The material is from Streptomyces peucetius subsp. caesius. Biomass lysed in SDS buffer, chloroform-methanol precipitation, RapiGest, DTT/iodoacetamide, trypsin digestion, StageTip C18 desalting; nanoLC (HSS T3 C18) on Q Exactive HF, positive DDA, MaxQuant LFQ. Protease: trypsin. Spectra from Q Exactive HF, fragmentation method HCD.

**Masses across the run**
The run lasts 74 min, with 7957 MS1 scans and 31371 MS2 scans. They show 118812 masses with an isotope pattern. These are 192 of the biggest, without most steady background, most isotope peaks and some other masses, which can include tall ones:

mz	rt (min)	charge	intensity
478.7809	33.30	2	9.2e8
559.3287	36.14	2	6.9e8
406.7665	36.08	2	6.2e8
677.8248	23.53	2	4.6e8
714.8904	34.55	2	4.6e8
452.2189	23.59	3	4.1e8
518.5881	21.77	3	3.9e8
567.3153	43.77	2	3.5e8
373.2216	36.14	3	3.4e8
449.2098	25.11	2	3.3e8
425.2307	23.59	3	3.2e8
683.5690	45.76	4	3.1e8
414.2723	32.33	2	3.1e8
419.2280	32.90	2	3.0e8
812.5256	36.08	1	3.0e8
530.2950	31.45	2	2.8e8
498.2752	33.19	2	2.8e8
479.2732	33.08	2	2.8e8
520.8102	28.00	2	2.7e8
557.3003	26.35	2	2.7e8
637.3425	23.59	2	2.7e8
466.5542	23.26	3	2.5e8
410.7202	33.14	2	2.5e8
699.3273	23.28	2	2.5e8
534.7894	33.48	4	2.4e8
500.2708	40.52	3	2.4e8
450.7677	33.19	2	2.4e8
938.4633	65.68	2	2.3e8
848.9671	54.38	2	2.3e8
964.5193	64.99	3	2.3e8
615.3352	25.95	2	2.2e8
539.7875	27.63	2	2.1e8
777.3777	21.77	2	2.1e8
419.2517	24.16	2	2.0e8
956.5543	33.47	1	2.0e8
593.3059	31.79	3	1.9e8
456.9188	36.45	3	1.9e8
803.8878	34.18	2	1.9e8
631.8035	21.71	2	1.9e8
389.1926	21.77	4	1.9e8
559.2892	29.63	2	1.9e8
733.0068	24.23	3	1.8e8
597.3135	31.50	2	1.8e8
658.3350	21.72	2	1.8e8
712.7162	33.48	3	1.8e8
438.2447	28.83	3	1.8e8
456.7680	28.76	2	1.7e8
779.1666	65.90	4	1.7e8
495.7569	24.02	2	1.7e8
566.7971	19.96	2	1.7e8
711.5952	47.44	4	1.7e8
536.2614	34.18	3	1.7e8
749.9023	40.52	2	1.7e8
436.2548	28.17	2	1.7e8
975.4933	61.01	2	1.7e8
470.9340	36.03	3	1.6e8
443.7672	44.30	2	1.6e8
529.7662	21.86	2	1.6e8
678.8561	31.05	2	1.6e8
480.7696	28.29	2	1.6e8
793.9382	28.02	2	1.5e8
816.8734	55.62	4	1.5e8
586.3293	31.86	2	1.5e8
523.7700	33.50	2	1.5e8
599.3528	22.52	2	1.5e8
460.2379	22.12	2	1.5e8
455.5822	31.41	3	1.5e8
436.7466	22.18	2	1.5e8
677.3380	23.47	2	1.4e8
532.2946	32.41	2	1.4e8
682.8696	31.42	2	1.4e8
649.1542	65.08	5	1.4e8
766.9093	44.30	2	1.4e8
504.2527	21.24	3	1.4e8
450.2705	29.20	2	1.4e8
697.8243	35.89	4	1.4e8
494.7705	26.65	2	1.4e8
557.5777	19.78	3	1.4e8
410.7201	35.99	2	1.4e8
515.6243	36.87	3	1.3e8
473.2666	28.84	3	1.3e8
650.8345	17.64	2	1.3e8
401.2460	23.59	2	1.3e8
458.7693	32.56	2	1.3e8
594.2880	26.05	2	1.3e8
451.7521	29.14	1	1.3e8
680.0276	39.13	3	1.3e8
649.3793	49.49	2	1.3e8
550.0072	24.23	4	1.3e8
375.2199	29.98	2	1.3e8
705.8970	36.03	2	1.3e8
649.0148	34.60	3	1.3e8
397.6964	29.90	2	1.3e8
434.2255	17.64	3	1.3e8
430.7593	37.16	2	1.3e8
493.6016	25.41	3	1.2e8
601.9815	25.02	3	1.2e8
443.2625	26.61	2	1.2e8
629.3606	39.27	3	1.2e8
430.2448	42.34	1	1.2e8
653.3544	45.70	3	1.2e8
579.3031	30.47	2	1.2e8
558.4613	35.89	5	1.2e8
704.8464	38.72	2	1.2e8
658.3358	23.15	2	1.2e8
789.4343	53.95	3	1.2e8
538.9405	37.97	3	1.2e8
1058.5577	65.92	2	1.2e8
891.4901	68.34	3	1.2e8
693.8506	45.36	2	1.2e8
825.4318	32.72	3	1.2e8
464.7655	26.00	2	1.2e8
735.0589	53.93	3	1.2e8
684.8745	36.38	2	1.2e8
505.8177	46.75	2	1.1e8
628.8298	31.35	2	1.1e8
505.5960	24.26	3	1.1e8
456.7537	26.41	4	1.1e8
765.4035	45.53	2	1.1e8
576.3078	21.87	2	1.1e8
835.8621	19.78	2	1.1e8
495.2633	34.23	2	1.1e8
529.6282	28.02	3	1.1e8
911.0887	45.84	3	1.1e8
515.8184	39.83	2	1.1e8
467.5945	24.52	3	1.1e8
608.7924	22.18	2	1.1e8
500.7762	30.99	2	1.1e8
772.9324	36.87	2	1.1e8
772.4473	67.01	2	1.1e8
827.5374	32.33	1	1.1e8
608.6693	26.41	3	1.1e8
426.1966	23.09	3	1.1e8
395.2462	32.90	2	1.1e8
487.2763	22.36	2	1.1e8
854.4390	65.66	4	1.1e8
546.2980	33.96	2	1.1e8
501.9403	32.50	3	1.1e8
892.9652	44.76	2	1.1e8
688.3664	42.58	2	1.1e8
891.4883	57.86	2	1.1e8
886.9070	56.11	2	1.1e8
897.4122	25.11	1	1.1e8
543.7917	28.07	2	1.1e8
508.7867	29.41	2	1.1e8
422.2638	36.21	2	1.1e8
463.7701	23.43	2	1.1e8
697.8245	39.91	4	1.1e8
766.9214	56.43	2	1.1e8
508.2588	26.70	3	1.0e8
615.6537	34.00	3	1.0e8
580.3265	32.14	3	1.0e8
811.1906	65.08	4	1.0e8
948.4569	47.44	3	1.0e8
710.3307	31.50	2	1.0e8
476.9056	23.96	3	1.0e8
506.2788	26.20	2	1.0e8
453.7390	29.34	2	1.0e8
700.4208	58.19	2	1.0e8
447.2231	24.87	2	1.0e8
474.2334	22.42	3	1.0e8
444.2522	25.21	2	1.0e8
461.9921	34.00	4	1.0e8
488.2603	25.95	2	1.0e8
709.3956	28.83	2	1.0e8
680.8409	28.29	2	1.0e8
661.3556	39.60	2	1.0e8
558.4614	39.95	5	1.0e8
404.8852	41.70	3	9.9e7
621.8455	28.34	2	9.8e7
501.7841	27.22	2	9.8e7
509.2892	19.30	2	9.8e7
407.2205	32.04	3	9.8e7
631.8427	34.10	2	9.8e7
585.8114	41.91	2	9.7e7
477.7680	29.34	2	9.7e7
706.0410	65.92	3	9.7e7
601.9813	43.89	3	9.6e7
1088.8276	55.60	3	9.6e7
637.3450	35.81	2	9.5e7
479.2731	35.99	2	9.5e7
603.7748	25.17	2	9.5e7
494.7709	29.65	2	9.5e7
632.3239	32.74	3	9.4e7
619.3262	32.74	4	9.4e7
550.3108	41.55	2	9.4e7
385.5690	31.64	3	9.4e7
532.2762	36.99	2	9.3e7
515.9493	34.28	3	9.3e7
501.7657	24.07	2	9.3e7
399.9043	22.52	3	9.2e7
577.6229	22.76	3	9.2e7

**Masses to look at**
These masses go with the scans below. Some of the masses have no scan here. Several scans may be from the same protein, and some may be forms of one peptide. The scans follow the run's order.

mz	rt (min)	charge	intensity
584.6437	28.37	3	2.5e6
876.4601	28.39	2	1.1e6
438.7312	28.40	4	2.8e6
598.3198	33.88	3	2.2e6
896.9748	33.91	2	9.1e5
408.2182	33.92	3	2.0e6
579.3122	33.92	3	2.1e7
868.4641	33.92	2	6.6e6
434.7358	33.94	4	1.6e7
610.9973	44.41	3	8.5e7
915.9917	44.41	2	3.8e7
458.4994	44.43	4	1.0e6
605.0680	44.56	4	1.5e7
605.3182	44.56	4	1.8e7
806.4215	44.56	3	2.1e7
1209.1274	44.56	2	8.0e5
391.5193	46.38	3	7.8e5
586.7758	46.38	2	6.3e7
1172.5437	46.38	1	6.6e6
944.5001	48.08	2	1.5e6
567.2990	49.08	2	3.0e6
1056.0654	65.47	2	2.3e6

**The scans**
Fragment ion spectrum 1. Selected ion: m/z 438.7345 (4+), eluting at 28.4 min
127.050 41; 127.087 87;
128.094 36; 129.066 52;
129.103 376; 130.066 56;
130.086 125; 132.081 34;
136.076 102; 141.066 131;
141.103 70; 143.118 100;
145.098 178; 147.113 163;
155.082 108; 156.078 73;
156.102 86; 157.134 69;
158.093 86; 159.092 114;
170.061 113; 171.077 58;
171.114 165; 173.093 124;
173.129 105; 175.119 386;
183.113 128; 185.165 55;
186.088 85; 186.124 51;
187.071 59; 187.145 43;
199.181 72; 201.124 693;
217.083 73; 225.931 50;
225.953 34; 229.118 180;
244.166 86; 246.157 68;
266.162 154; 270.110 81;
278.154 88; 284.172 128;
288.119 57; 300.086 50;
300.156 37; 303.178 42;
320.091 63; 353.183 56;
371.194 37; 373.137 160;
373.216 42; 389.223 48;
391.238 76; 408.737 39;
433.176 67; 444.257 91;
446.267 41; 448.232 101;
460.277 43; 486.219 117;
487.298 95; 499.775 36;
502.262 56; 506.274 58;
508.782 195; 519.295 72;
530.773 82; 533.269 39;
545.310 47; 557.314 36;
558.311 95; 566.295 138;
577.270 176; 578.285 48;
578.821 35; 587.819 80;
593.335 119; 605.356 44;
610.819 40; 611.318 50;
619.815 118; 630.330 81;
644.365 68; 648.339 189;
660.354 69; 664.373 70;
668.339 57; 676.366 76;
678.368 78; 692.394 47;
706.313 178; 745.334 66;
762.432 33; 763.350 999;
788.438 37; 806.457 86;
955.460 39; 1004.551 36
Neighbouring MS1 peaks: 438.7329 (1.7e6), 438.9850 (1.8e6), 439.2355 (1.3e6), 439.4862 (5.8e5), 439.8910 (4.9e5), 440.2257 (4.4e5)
Proposed sequence: ATDILGM[Oxidation]DIKGHTVHK
Estimated probability: 99%
From: Succinate--CoA ligase [ADP-forming] subunit beta (sucC, A0ABY6IA98)
Interpreted peaks:
147.113: y(1)
284.172: y(2)
678.368: y(6)
806.457: y(7)
460.277: y(8)^2
619.815: y(11)^2
676.366: y(12)^2
173.093: b(2)
288.119: b(3)
566.295: b(11)^2
129.103: y(1)-H2O
130.086: y(1)-NH3
266.162: y(2)-H2O
660.354: y(6)-H2O
508.782: y(9)-H2O^2
587.819: y(11)-CH4SO^2
610.819: y(11)-H2O^2
644.365: y(12)-CH4SO^2
155.082: b(2)-H2O
270.110: b(3)-H2O
145.098: a(2)
611.318: y(11)-H2O^2 M+1
Probably mixed in: LGEESWR, 2+, precursor 438.72. Ions: b(2) 171.114, y(1) 175.119, b(3) 300.156, y(3) 448.232, y(4) 577.270, y(5) 706.313

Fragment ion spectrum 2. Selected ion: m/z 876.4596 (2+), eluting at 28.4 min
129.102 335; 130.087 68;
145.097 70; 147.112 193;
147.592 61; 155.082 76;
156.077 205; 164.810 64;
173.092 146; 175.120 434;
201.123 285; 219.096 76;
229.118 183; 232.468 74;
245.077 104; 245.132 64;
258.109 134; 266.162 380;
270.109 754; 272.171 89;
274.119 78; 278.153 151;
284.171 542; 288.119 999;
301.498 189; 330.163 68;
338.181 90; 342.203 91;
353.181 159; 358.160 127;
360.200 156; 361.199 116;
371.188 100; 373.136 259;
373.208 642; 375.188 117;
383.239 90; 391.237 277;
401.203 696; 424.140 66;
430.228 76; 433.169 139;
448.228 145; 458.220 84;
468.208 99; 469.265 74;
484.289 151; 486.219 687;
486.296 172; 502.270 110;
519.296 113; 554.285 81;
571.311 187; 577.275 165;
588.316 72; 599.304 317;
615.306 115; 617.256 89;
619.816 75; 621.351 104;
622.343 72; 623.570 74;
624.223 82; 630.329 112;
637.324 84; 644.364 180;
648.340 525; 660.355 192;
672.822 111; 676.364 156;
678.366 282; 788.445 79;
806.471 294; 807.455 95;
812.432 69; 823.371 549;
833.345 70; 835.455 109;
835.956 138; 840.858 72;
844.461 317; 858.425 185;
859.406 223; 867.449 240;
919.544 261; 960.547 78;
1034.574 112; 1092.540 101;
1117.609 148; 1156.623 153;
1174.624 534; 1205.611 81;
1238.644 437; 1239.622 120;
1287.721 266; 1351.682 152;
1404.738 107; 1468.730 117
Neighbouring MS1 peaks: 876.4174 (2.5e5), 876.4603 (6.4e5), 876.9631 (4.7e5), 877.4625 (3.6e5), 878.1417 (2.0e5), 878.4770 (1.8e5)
The same neutral mass as scan 1, in a different charge state and at about the same time. The peaks in common include that scan's b(2), b(3), y(1), y(2), y(6), y(7), y(11)^2 and y(12)^2.
Proposed sequence: ATDILGM[Oxidation]DIKGHTVHK
Estimated probability: 99%
From: Succinate--CoA ligase [ADP-forming] subunit beta (sucC, A0ABY6IA98)
Interpreted peaks:
147.112: y(1)
284.171: y(2)
383.239: y(3)
484.289: y(4)
621.351: y(5)
678.366: y(6)
806.471: y(7)
919.544: y(8)
1034.574: y(9)
1238.644: y(11)
619.816: y(11)^2
676.364: y(12)^2
173.092: b(2)
288.119: b(3)
401.203: b(4)
571.311: b(6)
1468.730: b(14)
129.102: y(1)-H2O
130.087: y(1)-NH3
266.162: y(2)-H2O
660.355: y(6)-H2O
788.445: y(7)-H2O
1117.609: y(10)-CH4SO
1287.721: y(12)-CH4SO
644.364: y(12)-CH4SO^2
155.082: b(2)-H2O
270.109: b(3)-H2O
1351.682: b(13)-H2O
145.097: a(2)
373.208: a(4)
844.461: parent-CH4SO^2
867.449: parent-H2O^2
338.181: internal HTV
342.203: internal DIL

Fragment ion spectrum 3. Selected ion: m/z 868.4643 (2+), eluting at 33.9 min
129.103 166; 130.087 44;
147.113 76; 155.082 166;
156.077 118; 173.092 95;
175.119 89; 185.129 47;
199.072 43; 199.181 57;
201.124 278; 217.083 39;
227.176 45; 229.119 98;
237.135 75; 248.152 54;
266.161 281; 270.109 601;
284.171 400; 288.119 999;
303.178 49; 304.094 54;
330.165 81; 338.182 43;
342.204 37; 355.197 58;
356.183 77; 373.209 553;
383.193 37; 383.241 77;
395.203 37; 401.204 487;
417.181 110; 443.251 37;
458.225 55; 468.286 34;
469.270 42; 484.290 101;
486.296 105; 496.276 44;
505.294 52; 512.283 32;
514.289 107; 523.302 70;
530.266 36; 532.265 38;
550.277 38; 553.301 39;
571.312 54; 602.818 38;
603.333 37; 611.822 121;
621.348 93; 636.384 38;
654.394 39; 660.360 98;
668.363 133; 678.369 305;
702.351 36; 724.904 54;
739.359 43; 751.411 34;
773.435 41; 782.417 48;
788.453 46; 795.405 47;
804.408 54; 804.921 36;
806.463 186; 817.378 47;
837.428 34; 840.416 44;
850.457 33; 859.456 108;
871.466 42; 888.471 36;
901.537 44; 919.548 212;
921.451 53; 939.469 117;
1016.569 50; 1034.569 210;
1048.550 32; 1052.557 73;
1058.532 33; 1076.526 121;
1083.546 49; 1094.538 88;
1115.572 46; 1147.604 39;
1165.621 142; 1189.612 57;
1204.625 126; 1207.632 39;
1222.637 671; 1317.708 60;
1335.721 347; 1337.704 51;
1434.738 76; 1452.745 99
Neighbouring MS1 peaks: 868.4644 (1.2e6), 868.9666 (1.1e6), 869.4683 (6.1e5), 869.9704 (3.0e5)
Compared with scan 2, this peptide measures about 15.99 Da lighter. Recurring here: that scan's y(2), y(3), y(4), y(5), y(6), y(7), y(8) and y(9). Shifted by that mass, divided by the ion's charge: that scan's b(14) to 1452.745, y(11) to 1222.637, y(11)^2 to 611.822, y(12)^2 to 668.363.
Proposed sequence: ATDILGMDIKGHTVHK
Estimated probability: 99%
From: Succinate--CoA ligase [ADP-forming] subunit beta (sucC, A0ABY6IA98)
Interpreted peaks:
147.113: y(1)
284.171: y(2)
383.241: y(3)
484.290: y(4)
621.348: y(5)
678.369: y(6)
806.463: y(7)
919.548: y(8)
1034.569: y(9)
1165.621: y(10)
1222.637: y(11)
611.822: y(11)^2
1335.721: y(12)
668.363: y(12)^2
724.904: y(13)^2
782.417: y(14)^2
173.092: b(2)
288.119: b(3)
401.204: b(4)
514.289: b(5)
571.312: b(6)
702.351: b(7)
817.378: b(8)
1115.572: b(11)
1452.745: b(14)
795.405: b(15)^2
129.103: y(1)-H2O
130.087: y(1)-NH3
266.161: y(2)-H2O
603.333: y(5)-H2O
660.360: y(6)-H2O
788.453: y(7)-H2O
901.537: y(8)-H2O
1016.569: y(9)-H2O
1147.604: y(10)-H2O
1204.625: y(11)-H2O
602.818: y(11)-H2O^2
1317.708: y(12)-H2O
155.082: b(2)-H2O
270.109: b(3)-H2O
383.193: b(4)-H2O
496.276: b(5)-H2O
553.301: b(6)-H2O
1434.738: b(14)-H2O
373.209: a(4)
486.296: a(5)
859.456: parent-H2O^2
199.072: internal TD-H2O
199.181: internal IL-CO
201.124: internal TV
217.083: internal TD
227.176: internal IL
229.119: internal DI
237.135: internal VH
304.094: internal GMD
330.165: internal TDI
338.182: internal HTV
342.204: internal DIL
395.203: internal GHTV
417.181: internal LGMD
443.251: internal TDIL

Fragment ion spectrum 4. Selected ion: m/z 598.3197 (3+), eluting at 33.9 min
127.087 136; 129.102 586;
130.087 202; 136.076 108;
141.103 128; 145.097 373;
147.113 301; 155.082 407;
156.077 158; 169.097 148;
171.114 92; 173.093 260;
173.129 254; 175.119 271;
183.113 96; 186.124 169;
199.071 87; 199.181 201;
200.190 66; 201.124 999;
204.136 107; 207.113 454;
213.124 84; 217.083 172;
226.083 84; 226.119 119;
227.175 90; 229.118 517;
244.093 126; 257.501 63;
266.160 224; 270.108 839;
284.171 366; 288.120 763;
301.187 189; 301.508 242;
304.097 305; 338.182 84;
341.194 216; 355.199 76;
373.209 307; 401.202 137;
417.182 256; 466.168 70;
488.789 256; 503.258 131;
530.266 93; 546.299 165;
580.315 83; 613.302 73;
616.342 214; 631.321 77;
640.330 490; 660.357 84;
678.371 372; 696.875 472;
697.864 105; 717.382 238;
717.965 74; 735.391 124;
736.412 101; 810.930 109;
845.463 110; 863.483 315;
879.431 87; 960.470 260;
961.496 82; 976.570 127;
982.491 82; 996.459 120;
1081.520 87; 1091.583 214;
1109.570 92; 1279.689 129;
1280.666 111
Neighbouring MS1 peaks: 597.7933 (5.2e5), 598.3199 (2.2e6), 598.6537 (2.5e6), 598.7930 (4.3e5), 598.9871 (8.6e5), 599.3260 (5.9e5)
Against scan 3, the neutral mass is about 57.02 Da heavier. Recurring here: that scan's b(2), b(3), b(4), y(1) and y(2). Shifted by that mass: that scan's y(5) to 678.371, y(6) to 735.391, y(7) to 863.483, y(8) to 976.570, y(9) to 1091.583.
Proposed sequence: ATDILGMDIKGH[Carbamidomethyl]TVHK
Estimated probability: 55%
Alternatives: ATDILGMDIK[Carbamidomethyl]GHTVHK (confidence 15%)
From: Succinate--CoA ligase [ADP-forming] subunit beta (sucC, A0ABY6IA98), if the peptide is right
Interpreted peaks (top candidate):
147.113: y(1)
284.171: y(2)
678.371: y(5)
735.391: y(6)
863.483: y(7)
976.570: y(8)
488.789: y(8)^2
1091.583: y(9)
546.299: y(9)^2
640.330: y(11)^2
696.875: y(12)^2
810.930: y(14)^2
173.093: b(2)
288.120: b(3)
401.202: b(4)
129.102: y(1)-H2O
130.087: y(1)-NH3
266.160: y(2)-H2O
660.357: y(5)-H2O
717.382: y(6)-H2O
845.463: y(7)-H2O
631.321: y(11)-H2O^2
155.082: b(2)-H2O
270.108: b(3)-H2O
145.097: a(2)
373.209: a(4)
171.114: internal LG
173.129: internal TV-CO
183.113: internal TV-H2O
186.124: internal KG
199.071: internal TD-H2O
199.181: internal IL-CO
201.124: internal TV
217.083: internal TD
227.175: internal IL
229.118: internal DI
304.097: internal GMD
338.182: internal TVH
417.182: internal LGMD

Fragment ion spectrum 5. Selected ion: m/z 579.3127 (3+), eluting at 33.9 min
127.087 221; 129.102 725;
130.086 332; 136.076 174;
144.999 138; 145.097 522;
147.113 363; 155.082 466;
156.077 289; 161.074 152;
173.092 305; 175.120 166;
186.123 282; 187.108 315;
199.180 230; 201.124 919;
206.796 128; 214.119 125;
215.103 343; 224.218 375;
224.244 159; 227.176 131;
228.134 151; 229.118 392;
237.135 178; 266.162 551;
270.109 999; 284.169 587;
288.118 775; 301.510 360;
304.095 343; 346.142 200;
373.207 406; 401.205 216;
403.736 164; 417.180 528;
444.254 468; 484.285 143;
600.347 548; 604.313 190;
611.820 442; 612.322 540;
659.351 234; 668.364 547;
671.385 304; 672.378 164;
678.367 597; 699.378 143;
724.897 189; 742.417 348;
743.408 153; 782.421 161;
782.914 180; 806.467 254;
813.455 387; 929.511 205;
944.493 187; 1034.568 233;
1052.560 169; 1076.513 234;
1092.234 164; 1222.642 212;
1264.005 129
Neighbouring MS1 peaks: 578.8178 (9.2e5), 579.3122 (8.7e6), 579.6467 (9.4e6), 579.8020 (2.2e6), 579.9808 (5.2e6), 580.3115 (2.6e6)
The same neutral mass as scan 3, at another charge and at about the same time. Recurring here: scan 3's y(6), y(7), y(9), y(11), y(11)^2, y(12)^2, y(13)^2 and y(14)^2.
Proposed sequence: ATDILGMDIKGHTVHK
Estimated probability: 99%
From: Succinate--CoA ligase [ADP-forming] subunit beta (sucC, A0ABY6IA98)
Interpreted peaks:
147.113: y(1)
284.169: y(2)
484.285: y(4)
678.367: y(6)
806.467: y(7)
403.736: y(7)^2
1034.568: y(9)
1222.642: y(11)
611.820: y(11)^2
668.364: y(12)^2
724.897: y(13)^2
782.421: y(14)^2
173.092: b(2)
288.118: b(3)
401.205: b(4)
129.102: y(1)-H2O
130.086: y(1)-NH3
266.162: y(2)-H2O
604.313: y(5)-NH3
659.351: y(12)-H2O^2
155.082: b(2)-H2O
270.109: b(3)-H2O
145.097: a(2)
373.207: a(4)
304.095: internal GMD
612.322: y(11)^2 M+1
Probably mixed in: DVMAAAGVPTAR, 2+, precursor 579.80. Ions: y(1) 175.120, b(2) 215.103, b(3) 346.142, b(4) 417.180, y(4) 444.254, y(6) 600.347, y(7) 671.385, y(8) 742.417, y(9) 813.455, y(10) 944.493

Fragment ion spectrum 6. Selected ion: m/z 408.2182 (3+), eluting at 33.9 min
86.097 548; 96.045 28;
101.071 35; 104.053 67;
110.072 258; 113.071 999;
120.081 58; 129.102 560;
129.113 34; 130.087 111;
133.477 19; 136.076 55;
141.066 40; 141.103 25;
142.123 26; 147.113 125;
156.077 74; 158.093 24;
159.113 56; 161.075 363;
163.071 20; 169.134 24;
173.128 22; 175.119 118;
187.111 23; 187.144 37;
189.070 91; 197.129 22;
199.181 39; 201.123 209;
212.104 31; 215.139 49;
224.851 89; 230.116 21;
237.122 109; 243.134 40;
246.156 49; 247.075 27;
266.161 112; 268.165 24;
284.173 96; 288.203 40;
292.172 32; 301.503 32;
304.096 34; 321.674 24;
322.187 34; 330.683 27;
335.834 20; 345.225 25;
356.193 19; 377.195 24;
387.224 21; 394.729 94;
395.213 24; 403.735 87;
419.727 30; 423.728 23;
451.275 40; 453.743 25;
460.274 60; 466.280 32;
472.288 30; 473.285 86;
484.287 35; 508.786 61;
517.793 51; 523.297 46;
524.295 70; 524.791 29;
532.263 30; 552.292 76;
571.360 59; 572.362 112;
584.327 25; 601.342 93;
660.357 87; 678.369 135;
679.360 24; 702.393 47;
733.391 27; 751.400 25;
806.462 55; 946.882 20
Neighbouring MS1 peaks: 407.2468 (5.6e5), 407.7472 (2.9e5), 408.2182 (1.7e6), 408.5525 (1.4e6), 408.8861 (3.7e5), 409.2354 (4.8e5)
Relative to scan 3, this peptide measures about 513.28 Da lighter. The two peak together, so the shorter may have broken off the longer in the ion source. Recurring here: scan 3's y(1), y(2), y(4), y(6) and y(7). Shifted by that mass: scan 3's b(7) to 189.070 (b(2) here), b(8) to 304.096 (b(3) here).
Proposed sequence: GMDIKGHTVHK
Estimated probability: 99%
From: Succinate--CoA ligase [ADP-forming] subunit beta (sucC, A0ABY6IA98)
Interpreted peaks:
147.113: y(1)
284.173: y(2)
484.287: y(4)
678.369: y(6)
806.462: y(7)
403.735: y(7)^2
460.274: y(8)^2
517.793: y(9)^2
189.070: b(2)
304.096: b(3)
129.102: y(1)-H2O
130.087: y(1)-NH3
266.161: y(2)-H2O
466.280: y(4)-H2O
660.357: y(6)-H2O
330.683: y(6)-H2O^2
394.729: y(7)-H2O^2
451.275: y(8)-H2O^2
508.786: y(9)-H2O^2
161.075: a(2)
86.097: immonium L/I
104.053: immonium M
110.072: immonium H

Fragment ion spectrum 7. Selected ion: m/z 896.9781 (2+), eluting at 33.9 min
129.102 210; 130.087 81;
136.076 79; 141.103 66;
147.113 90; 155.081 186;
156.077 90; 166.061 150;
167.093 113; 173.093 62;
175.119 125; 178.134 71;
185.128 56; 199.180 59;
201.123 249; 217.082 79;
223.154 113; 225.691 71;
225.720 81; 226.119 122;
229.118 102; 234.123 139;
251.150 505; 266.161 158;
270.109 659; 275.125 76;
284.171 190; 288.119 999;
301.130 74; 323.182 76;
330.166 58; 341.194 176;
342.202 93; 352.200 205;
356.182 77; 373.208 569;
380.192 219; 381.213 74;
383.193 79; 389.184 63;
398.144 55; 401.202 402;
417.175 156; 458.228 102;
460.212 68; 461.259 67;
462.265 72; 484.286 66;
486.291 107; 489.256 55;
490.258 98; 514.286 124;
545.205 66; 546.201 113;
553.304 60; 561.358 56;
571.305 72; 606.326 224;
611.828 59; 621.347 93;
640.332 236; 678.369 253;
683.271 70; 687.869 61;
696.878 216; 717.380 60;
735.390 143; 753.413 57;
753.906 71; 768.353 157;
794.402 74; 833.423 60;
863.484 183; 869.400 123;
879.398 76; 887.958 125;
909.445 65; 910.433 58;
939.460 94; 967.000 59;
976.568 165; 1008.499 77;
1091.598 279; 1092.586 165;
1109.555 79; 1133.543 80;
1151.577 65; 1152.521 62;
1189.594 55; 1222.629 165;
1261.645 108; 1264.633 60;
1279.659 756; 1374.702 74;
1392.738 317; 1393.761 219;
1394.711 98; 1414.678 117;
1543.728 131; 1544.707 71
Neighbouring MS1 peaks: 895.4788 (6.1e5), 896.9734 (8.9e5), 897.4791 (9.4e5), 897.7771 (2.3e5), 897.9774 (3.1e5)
Against scan 5, this peptide measures about 57.03 Da heavier. Recurring here: scan 5's b(2), b(3), b(4), y(1), y(2) and y(4). Moved by the same mass, divided by the ion's charge: scan 5's y(6) to 735.390, y(7) to 863.484, y(9) to 1091.598, y(11) to 1279.659, y(11)^2 to 640.332.
Proposed sequence: ATDILGMDIKGH[Carbamidomethyl]TVHK
Estimated probability: 55%
Alternatives: ATDILGMDIK[Carbamidomethyl]GHTVHK (confidence 15%)
From: Succinate--CoA ligase [ADP-forming] subunit beta (sucC, A0ABY6IA98), if the peptide is right
Interpreted peaks (top candidate):
147.113: y(1)
284.171: y(2)
484.286: y(4)
678.369: y(5)
735.390: y(6)
863.484: y(7)
976.568: y(8)
1091.598: y(9)
1222.629: y(10)
611.828: y(10)^2
1279.659: y(11)
640.332: y(11)^2
1392.738: y(12)
696.878: y(12)^2
753.413: y(13)^2
173.093: b(2)
288.119: b(3)
401.202: b(4)
514.286: b(5)
571.305: b(6)
129.102: y(1)-H2O
130.087: y(1)-NH3
266.161: y(2)-H2O
717.380: y(6)-H2O
1261.645: y(11)-H2O
687.869: y(12)-H2O^2
155.081: b(2)-H2O
270.109: b(3)-H2O
383.193: b(4)-H2O
553.304: b(6)-H2O
373.208: a(4)
486.291: a(5)
887.958: parent-H2O^2
201.123: internal TV
217.082: internal TD
229.118: internal DI
330.166: internal TDI
342.202: internal DIL

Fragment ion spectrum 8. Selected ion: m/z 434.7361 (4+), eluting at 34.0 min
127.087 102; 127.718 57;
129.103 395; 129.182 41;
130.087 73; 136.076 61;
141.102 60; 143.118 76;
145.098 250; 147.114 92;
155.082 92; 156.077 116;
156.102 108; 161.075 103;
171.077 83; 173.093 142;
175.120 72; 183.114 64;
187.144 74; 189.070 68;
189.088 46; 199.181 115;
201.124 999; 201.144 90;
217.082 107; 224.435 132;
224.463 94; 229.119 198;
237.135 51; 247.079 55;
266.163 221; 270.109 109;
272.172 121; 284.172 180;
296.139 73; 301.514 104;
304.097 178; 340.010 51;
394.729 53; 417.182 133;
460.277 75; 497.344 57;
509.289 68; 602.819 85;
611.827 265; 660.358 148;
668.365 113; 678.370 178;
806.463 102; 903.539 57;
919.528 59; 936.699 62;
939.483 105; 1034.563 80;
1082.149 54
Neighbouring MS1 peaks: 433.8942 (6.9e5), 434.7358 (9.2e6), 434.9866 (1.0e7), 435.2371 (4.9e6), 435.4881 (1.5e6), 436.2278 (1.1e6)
Same neutral mass as scan 5, in a different charge state and at about the same time. The peaks in common include that scan's b(2), y(1), y(2), y(6), y(7), y(9), y(11)^2 and y(12)^2.
Proposed sequence: ATDILGMDIKGHTVHK
Estimated probability: 99%
From: Succinate--CoA ligase [ADP-forming] subunit beta (sucC, A0ABY6IA98)
Interpreted peaks:
147.114: y(1)
284.172: y(2)
678.370: y(6)
806.463: y(7)
460.277: y(8)^2
1034.563: y(9)
611.827: y(11)^2
668.365: y(12)^2
173.093: b(2)
129.103: y(1)-H2O
130.087: y(1)-NH3
266.163: y(2)-H2O
660.358: y(6)-H2O
394.729: y(7)-H2O^2
602.819: y(11)-H2O^2
155.082: b(2)-H2O
270.109: b(3)-H2O
145.098: a(2)
304.097: internal GMD
417.182: internal LGMD

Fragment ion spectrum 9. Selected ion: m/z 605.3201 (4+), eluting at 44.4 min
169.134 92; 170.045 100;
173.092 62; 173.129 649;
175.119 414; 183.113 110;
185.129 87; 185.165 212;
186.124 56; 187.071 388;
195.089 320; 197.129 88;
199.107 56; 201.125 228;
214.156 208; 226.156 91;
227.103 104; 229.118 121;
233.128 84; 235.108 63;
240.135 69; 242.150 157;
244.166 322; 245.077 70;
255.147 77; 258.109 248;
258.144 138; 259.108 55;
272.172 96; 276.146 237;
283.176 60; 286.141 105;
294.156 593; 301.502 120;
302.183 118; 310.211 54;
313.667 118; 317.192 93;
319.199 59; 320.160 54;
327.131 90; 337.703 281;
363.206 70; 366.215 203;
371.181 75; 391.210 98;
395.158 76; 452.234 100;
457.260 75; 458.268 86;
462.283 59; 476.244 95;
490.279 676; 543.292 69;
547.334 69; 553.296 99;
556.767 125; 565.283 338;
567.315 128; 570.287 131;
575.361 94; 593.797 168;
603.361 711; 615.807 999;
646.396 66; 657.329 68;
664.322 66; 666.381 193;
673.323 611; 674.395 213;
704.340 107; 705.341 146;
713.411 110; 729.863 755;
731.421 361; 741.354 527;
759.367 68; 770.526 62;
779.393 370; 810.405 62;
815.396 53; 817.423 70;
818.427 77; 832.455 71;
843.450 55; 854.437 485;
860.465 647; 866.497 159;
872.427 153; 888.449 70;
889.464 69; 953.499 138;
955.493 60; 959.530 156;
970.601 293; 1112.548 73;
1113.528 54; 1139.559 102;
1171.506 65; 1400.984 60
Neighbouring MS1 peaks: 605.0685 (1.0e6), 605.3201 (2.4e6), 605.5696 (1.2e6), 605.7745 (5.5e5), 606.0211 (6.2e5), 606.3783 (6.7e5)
Proposed sequence: HGVPVLAGEVIDTPEAAREATER as its M+1 isotope
Estimated probability: 99%
From: Succinate--CoA ligase [ADP-forming] subunit beta (sucC, A0ABY6IA98)
Interpreted peaks:
175.119: y(1)
476.244: y(4)
452.234: y(8)^2
565.283: y(10)^2
615.807: y(11)^2
673.323: y(12)^2
729.863: y(13)^2
779.393: y(14)^2
872.427: y(16)^2
195.089: b(2)
294.156: b(3)
391.210: b(4)
490.279: b(5)
603.361: b(6)
302.183: b(6)^2
674.395: b(7)
337.703: b(7)^2
731.421: b(8)
366.215: b(8)^2
860.465: b(9)
959.530: b(10)
815.396: y(7)-NH3
1112.548: y(10)-NH3
556.767: y(10)-NH3^2
664.322: y(12)-H2O^2
955.493: y(18)-H2O^2
276.146: b(3)-H2O
713.411: b(8)-H2O
462.283: a(5)
169.134: internal VP-CO
173.092: internal AT
185.129: internal LA
187.071: internal GE
197.129: internal VP
199.107: internal TP
201.125: internal EV-CO
227.103: internal PE
229.118: internal EV
242.150: internal LAG
258.109: internal AGE
286.141: internal GEV
310.211: internal PVL
567.315: internal PVLAGE

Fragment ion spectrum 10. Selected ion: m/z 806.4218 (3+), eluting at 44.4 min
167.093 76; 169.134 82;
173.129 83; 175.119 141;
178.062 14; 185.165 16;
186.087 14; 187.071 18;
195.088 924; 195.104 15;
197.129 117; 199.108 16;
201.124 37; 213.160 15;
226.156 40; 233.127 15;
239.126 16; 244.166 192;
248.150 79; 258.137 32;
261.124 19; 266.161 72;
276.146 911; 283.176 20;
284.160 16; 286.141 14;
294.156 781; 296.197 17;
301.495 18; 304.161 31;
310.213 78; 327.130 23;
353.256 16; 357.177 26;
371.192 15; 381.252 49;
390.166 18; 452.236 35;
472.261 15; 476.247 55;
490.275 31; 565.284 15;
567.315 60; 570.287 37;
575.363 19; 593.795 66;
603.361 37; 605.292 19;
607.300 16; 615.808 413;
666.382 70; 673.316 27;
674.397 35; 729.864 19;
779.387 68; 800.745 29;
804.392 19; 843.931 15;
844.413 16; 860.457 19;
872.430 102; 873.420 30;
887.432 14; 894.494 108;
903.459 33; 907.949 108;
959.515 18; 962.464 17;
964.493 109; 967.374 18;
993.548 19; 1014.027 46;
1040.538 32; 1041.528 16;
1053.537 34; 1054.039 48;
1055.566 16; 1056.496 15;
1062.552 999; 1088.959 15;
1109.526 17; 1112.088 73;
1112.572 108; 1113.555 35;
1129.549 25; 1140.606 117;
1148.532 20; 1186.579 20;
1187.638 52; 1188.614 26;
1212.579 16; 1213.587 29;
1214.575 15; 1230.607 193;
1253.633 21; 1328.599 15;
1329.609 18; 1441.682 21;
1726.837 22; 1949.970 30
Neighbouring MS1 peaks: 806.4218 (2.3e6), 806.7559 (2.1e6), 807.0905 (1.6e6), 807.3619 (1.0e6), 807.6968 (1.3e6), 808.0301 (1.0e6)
Proposed sequence: HGVPVLAGEVIDTPEAAREATER
Estimated probability: 99%
From: Succinate--CoA ligase [ADP-forming] subunit beta (sucC, A0ABY6IA98)
Interpreted peaks:
175.119: y(1)
304.161: y(2)
476.247: y(4)
605.292: y(5)
903.459: y(8)
452.236: y(8)^2
1129.549: y(10)
565.284: y(10)^2
1230.607: y(11)
615.808: y(11)^2
673.316: y(12)^2
729.864: y(13)^2
779.387: y(14)^2
843.931: y(15)^2
872.430: y(16)^2
907.949: y(17)^2
964.493: y(18)^2
1014.027: y(19)^2
1062.552: y(20)^2
1112.088: y(21)^2
1140.606: y(22)^2
195.088: b(2)
294.156: b(3)
490.275: b(5)
603.361: b(6)
674.397: b(7)
860.457: b(9)
1187.638: b(12)
1213.587: y(11)-NH3
607.300: y(11)-NH3^2
1328.599: y(12)-NH3
1441.682: y(13)-NH3
1726.837: y(16)-NH3
1053.537: y(20)-H2O^2
1054.039: y(20)-NH3^2
276.146: b(3)-H2O
472.261: b(5)-H2O
1113.555: b(22)-NH3^2
167.093: a(2)
266.161: a(3)
575.363: a(6)
800.745: parent-NH3^3
169.134: internal VP-CO
185.165: internal VL-CO
187.071: internal GE
197.129: internal VP
199.108: internal TP
213.160: internal VL
286.141: internal GEV
296.197: internal VPV
310.213: internal PVL
357.177: internal AGEV
371.192: internal LAGE
381.252: internal PVLA
567.315: internal PVLAGE
1329.609: y(12)-NH3 M+1

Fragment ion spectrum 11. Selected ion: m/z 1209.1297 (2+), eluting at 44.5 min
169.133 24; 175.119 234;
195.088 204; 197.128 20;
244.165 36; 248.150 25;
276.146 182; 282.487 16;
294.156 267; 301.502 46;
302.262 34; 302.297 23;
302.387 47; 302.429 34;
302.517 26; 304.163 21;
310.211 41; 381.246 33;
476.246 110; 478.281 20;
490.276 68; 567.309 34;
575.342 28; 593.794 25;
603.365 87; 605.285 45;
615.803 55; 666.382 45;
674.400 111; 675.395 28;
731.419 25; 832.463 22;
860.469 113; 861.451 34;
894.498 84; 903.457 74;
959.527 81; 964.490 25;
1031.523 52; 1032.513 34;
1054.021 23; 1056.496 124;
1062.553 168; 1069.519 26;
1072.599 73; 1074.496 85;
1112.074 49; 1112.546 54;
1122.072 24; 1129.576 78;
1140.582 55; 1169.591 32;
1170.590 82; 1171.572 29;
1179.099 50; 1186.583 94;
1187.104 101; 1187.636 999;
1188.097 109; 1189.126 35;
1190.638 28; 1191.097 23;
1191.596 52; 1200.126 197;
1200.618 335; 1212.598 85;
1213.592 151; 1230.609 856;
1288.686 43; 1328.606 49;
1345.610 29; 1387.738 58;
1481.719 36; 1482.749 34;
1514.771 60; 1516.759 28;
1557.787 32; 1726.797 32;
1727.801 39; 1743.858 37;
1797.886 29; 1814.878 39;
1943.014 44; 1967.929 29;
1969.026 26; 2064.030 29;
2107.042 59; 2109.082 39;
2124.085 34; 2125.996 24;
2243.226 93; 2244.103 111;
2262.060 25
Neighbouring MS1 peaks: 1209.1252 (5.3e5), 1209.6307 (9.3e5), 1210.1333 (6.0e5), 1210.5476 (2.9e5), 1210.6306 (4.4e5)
Same neutral mass as scan 10, in a different charge state and at about the same time. Shared peaks include that scan's y(5), y(8), y(11), y(11)^2, y(18)^2, y(20)^2, y(21)^2 and y(22)^2.
Proposed sequence: HGVPVLAGEVIDTPEAAREATER
Estimated probability: 99%
From: Succinate--CoA ligase [ADP-forming] subunit beta (sucC, A0ABY6IA98)
Interpreted peaks:
175.119: y(1)
304.163: y(2)
476.246: y(4)
605.285: y(5)
903.457: y(8)
1032.513: y(9)
1129.576: y(10)
1230.609: y(11)
615.803: y(11)^2
1345.610: y(12)
1557.787: y(14)
1743.858: y(16)
1814.878: y(17)
964.490: y(18)^2
2124.085: y(20)
1062.553: y(20)^2
1112.074: y(21)^2
1140.582: y(22)^2
195.088: b(2)
294.156: b(3)
490.276: b(5)
603.365: b(6)
674.400: b(7)
731.419: b(8)
860.469: b(9)
959.527: b(10)
1072.599: b(11)
1187.636: b(12)
1288.686: b(13)
1514.771: b(15)
1122.072: b(22)^2
1112.546: y(10)-NH3
1212.598: y(11)-H2O
1213.592: y(11)-NH3
1328.606: y(12)-NH3
1726.797: y(16)-NH3
1797.886: y(17)-NH3
2107.042: y(20)-NH3
1054.021: y(20)-NH3^2
276.146: b(3)-H2O
832.463: a(9)
1200.126: parent-H2O^2
1200.618: parent-NH3^2
169.133: internal VP-CO
197.128: internal VP
310.211: internal PVL
567.309: internal PVLAGE
1727.801: y(16)-NH3 M+1

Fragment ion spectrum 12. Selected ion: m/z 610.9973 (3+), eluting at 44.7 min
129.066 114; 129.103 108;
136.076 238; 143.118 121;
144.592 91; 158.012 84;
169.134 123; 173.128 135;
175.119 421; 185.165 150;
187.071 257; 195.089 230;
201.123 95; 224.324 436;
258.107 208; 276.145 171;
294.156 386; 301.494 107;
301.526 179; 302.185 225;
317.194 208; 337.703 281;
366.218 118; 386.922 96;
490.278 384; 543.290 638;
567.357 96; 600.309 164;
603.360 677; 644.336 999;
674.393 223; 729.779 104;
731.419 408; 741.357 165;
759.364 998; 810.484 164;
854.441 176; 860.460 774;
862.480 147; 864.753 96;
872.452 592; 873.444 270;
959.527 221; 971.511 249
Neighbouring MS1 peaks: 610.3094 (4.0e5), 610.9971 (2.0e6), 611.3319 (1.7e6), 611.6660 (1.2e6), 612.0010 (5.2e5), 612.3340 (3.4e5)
Relative to scan 10, the neutral mass is about 586.27 Da lighter. Recurring here: that scan's b(2), b(3), b(5), b(6), b(7), b(9) and y(1). Moved by the same mass: scan 10's y(8) to 317.194 (y(3) here), y(11) to 644.336 (y(6) here).
Proposed sequence: HGVPVLAGEVIDTPEAAR
Estimated probability: 99%
From: Succinate--CoA ligase [ADP-forming] subunit beta (sucC, A0ABY6IA98)
Interpreted peaks:
175.119: y(1)
317.194: y(3)
543.290: y(5)
644.336: y(6)
759.364: y(7)
872.452: y(8)
971.511: y(9)
195.089: b(2)
294.156: b(3)
490.278: b(5)
603.360: b(6)
302.185: b(6)^2
674.393: b(7)
337.703: b(7)^2
731.419: b(8)
366.218: b(8)^2
860.460: b(9)
959.527: b(10)
741.357: y(7)-H2O
854.441: y(8)-H2O
276.145: b(3)-H2O
129.066: internal AG
187.071: internal GE
258.107: internal AGE

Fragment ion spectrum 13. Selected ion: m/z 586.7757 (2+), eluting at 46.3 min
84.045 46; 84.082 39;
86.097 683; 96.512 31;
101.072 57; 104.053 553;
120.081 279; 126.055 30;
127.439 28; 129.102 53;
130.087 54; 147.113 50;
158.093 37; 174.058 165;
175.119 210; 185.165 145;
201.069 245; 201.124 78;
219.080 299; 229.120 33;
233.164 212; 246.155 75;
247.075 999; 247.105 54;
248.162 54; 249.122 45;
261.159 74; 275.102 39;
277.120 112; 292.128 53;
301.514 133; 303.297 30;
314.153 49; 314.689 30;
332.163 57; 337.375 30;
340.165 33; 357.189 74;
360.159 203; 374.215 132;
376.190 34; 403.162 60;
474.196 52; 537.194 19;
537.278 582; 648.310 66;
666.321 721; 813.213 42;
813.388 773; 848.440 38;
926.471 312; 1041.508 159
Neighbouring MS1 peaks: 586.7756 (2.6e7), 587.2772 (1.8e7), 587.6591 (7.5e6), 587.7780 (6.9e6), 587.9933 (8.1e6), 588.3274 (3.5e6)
Proposed sequence: MDLFEYQAR
Estimated probability: 99%
From: Succinate--CoA ligase [ADP-forming] subunit beta (sucC, A0ABY6IA98)
Interpreted peaks:
175.119: y(1)
246.155: y(2)
374.215: y(3)
537.278: y(4)
666.321: y(5)
813.388: y(6)
926.471: y(7)
1041.508: y(8)
247.075: b(2)
360.159: b(3)
158.093: y(1)-NH3
357.189: y(3)-NH3
648.310: y(5)-H2O
219.080: a(2)
332.163: a(3)
201.124: internal DL-CO
229.120: internal DL
233.164: internal LF-CO
249.122: internal FE-CO
261.159: internal LF
277.120: internal FE
292.128: internal YQ
376.190: internal DLF
84.045: immonium E-H2O
86.097: immonium L/I
101.072: immonium Q
104.053: immonium M
120.081: immonium F

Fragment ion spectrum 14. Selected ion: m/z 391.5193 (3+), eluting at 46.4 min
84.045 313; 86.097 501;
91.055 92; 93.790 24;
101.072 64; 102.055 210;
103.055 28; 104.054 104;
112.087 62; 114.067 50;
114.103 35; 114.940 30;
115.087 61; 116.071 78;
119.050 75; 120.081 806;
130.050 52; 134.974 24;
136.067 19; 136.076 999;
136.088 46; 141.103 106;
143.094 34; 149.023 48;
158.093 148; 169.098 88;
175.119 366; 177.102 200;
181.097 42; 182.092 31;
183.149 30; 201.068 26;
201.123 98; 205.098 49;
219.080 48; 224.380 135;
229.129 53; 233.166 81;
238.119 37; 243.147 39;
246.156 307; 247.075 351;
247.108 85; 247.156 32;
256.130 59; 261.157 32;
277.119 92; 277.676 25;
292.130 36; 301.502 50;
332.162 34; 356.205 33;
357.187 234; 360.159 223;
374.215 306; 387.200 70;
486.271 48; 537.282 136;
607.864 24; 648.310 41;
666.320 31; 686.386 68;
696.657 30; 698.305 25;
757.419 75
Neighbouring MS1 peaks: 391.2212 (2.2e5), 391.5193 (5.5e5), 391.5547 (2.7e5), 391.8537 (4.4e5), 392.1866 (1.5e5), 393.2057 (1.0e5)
The same neutral mass as scan 13, in a different charge state and at about the same time. Recurring here: scan 13's b(2), b(3), y(1), y(2), y(3), y(4) and y(5).
Proposed sequence: MDLFEYQAR
Estimated probability: 99%
From: Succinate--CoA ligase [ADP-forming] subunit beta (sucC, A0ABY6IA98)
Interpreted peaks:
175.119: y(1)
246.156: y(2)
374.215: y(3)
537.282: y(4)
666.320: y(5)
247.075: b(2)
360.159: b(3)
158.093: y(1)-NH3
229.129: y(2)-NH3
356.205: y(3)-H2O
357.187: y(3)-NH3
648.310: y(5)-H2O
219.080: a(2)
332.162: a(3)
277.119: internal FE
292.130: internal YQ
84.045: immonium E-H2O
86.097: immonium L/I
101.072: immonium Q
102.055: immonium E
104.054: immonium M
112.087: immonium R-NH3
120.081: immonium F
136.076: immonium Y

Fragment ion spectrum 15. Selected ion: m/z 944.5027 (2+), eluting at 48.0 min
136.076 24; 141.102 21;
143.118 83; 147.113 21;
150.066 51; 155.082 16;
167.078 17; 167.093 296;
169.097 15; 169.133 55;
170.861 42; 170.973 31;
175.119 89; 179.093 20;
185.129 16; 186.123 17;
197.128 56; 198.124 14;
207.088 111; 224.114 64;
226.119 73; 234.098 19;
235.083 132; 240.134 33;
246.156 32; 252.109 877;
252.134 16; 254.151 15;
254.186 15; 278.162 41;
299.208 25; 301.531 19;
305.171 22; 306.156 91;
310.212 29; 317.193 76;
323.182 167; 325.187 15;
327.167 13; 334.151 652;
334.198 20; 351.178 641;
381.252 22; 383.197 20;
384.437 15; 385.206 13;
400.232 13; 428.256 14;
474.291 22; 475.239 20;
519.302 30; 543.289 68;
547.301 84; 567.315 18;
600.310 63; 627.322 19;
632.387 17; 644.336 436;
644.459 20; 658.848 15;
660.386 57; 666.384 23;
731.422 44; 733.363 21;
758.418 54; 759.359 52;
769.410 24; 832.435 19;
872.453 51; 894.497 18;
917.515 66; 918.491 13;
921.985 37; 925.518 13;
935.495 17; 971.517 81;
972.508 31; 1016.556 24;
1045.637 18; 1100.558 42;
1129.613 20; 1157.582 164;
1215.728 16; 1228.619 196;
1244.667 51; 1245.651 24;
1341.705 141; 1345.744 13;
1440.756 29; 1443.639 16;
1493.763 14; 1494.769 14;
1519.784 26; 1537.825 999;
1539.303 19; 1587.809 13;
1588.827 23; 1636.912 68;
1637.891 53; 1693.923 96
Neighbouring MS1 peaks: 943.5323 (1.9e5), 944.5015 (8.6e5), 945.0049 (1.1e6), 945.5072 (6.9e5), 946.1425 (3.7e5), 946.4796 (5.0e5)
Against scan 12, this peptide measures about 57.02 Da heavier. Shared peaks include that scan's y(1), y(3), y(5), y(6), y(7), y(8) and y(9). Shifted by that mass: that scan's b(2) to 252.109, b(3) to 351.178, b(5) to 547.301, b(6) to 660.386, b(7) to 731.422.
Proposed sequence: [Carbamidomethyl]-HGVPVLAGEVIDTPEAAR
Estimated probability: 70%
Alternatives: H[Carbamidomethyl]GVPVLAGEVIDTPEAAR (confidence 20%)
From: Succinate--CoA ligase [ADP-forming] subunit beta (sucC, A0ABY6IA98)
Interpreted peaks (top candidate):
175.119: y(1)
246.156: y(2)
317.193: y(3)
543.289: y(5)
644.336: y(6)
759.359: y(7)
872.453: y(8)
971.517: y(9)
1100.558: y(10)
1157.582: y(11)
1228.619: y(12)
1341.705: y(13)
1440.756: y(14)
1537.825: y(15)
769.410: y(15)^2
1636.912: y(16)
1693.923: y(17)
252.109: b(2)
351.178: b(3)
547.301: b(5)
660.386: b(6)
731.422: b(7)
1016.556: b(10)
1244.667: b(12)
234.098: b(2)-H2O
167.093: a(1)
224.114: a(2)
323.182: a(3)
519.302: a(5)
632.387: a(6)
935.495: parent-H2O^2
169.133: internal VP-CO
185.129: internal LA
197.128: internal VP
254.151: internal GVP
310.212: internal PVL
381.252: internal PVLA
567.315: internal PVLAGE

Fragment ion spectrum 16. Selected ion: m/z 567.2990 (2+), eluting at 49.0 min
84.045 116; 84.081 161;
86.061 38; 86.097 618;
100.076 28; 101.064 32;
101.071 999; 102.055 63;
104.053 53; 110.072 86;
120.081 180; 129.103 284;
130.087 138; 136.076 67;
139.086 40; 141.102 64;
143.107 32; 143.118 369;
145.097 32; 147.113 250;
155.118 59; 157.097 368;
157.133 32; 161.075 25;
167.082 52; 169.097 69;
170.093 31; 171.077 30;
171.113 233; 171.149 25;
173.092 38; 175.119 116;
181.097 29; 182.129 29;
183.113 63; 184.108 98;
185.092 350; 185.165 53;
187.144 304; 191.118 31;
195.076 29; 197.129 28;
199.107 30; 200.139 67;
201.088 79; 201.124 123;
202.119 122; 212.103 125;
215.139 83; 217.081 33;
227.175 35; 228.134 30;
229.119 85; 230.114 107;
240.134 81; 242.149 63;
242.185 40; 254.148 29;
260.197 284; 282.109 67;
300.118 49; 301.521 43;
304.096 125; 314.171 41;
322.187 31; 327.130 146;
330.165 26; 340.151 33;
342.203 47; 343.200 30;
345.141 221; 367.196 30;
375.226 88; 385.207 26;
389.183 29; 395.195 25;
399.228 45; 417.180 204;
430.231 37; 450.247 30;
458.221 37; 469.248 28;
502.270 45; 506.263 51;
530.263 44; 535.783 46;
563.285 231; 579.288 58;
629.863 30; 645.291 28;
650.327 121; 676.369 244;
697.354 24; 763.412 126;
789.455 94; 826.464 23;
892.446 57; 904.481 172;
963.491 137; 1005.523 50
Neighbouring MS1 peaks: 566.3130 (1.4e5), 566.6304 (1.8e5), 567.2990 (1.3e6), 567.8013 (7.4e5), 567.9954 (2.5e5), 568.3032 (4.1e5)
Proposed sequence: [Carbamidomethyl]-ATDILGMDIK
Estimated probability: 85%
From: Succinate--CoA ligase [ADP-forming] subunit beta (sucC, A0ABY6IA98)
Interpreted peaks:
147.113: y(1)
260.197: y(2)
375.226: y(3)
506.263: y(4)
563.285: y(5)
676.369: y(6)
789.455: y(7)
904.481: y(8)
1005.523: y(9)
230.114: b(2)
345.141: b(3)
458.221: b(4)
129.103: y(1)-H2O
130.087: y(1)-NH3
242.185: y(2)-H2O
212.103: b(2)-H2O
327.130: b(3)-H2O
101.071: a(1)
202.119: a(2)
430.231: a(4)
304.096: internal GMD
330.165: internal TDI
342.203: internal DIL
417.180: internal LGMD
84.081: immonium K-NH3
86.097: immonium L/I
104.053: immonium M

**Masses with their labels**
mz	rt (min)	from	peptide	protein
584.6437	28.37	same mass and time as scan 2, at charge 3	ATDILGM[Oxidation]DIKGHTVHK	sucC
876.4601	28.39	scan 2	ATDILGM[Oxidation]DIKGHTVHK	sucC
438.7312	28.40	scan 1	ATDILGM[Oxidation]DIKGHTVHK	sucC
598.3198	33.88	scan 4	ATDILGMDIKGH[Carbamidomethyl]TVHK (uncertain)	sucC, if the peptide is right
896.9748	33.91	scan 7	ATDILGMDIKGH[Carbamidomethyl]TVHK (uncertain)	sucC, if the peptide is right
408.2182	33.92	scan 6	GMDIKGHTVHK	sucC
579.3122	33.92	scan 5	ATDILGMDIKGHTVHK	sucC
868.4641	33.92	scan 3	ATDILGMDIKGHTVHK	sucC
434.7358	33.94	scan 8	ATDILGMDIKGHTVHK	sucC
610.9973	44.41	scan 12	HGVPVLAGEVIDTPEAAR	sucC
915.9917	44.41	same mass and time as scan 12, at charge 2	HGVPVLAGEVIDTPEAAR	sucC
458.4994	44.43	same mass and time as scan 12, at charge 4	HGVPVLAGEVIDTPEAAR	sucC
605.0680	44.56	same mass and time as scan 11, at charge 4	HGVPVLAGEVIDTPEAAREATER	sucC
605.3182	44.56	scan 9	HGVPVLAGEVIDTPEAAREATER as its M+1 isotope	sucC
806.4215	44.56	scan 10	HGVPVLAGEVIDTPEAAREATER	sucC
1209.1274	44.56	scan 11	HGVPVLAGEVIDTPEAAREATER	sucC
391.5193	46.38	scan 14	MDLFEYQAR	sucC
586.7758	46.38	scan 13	MDLFEYQAR	sucC
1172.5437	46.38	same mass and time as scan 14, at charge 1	MDLFEYQAR	sucC
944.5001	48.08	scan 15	[Carbamidomethyl]-HGVPVLAGEVIDTPEAAR (site uncertain)	sucC
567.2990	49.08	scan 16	[Carbamidomethyl]-ATDILGMDIK	sucC
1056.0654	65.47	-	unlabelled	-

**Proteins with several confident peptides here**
- Scans 1, 2, 3, 5, 6, 8, 9, 10, 11, 12, 13, 14, 15 and 16: 6 peptides of Succinate--CoA ligase [ADP-forming] subunit beta (sucC, A0ABY6IA98). These scans cover residues 1-9, 15-37 and 72-87 of its 393 residues. Scans 4 and 7 may belong here too.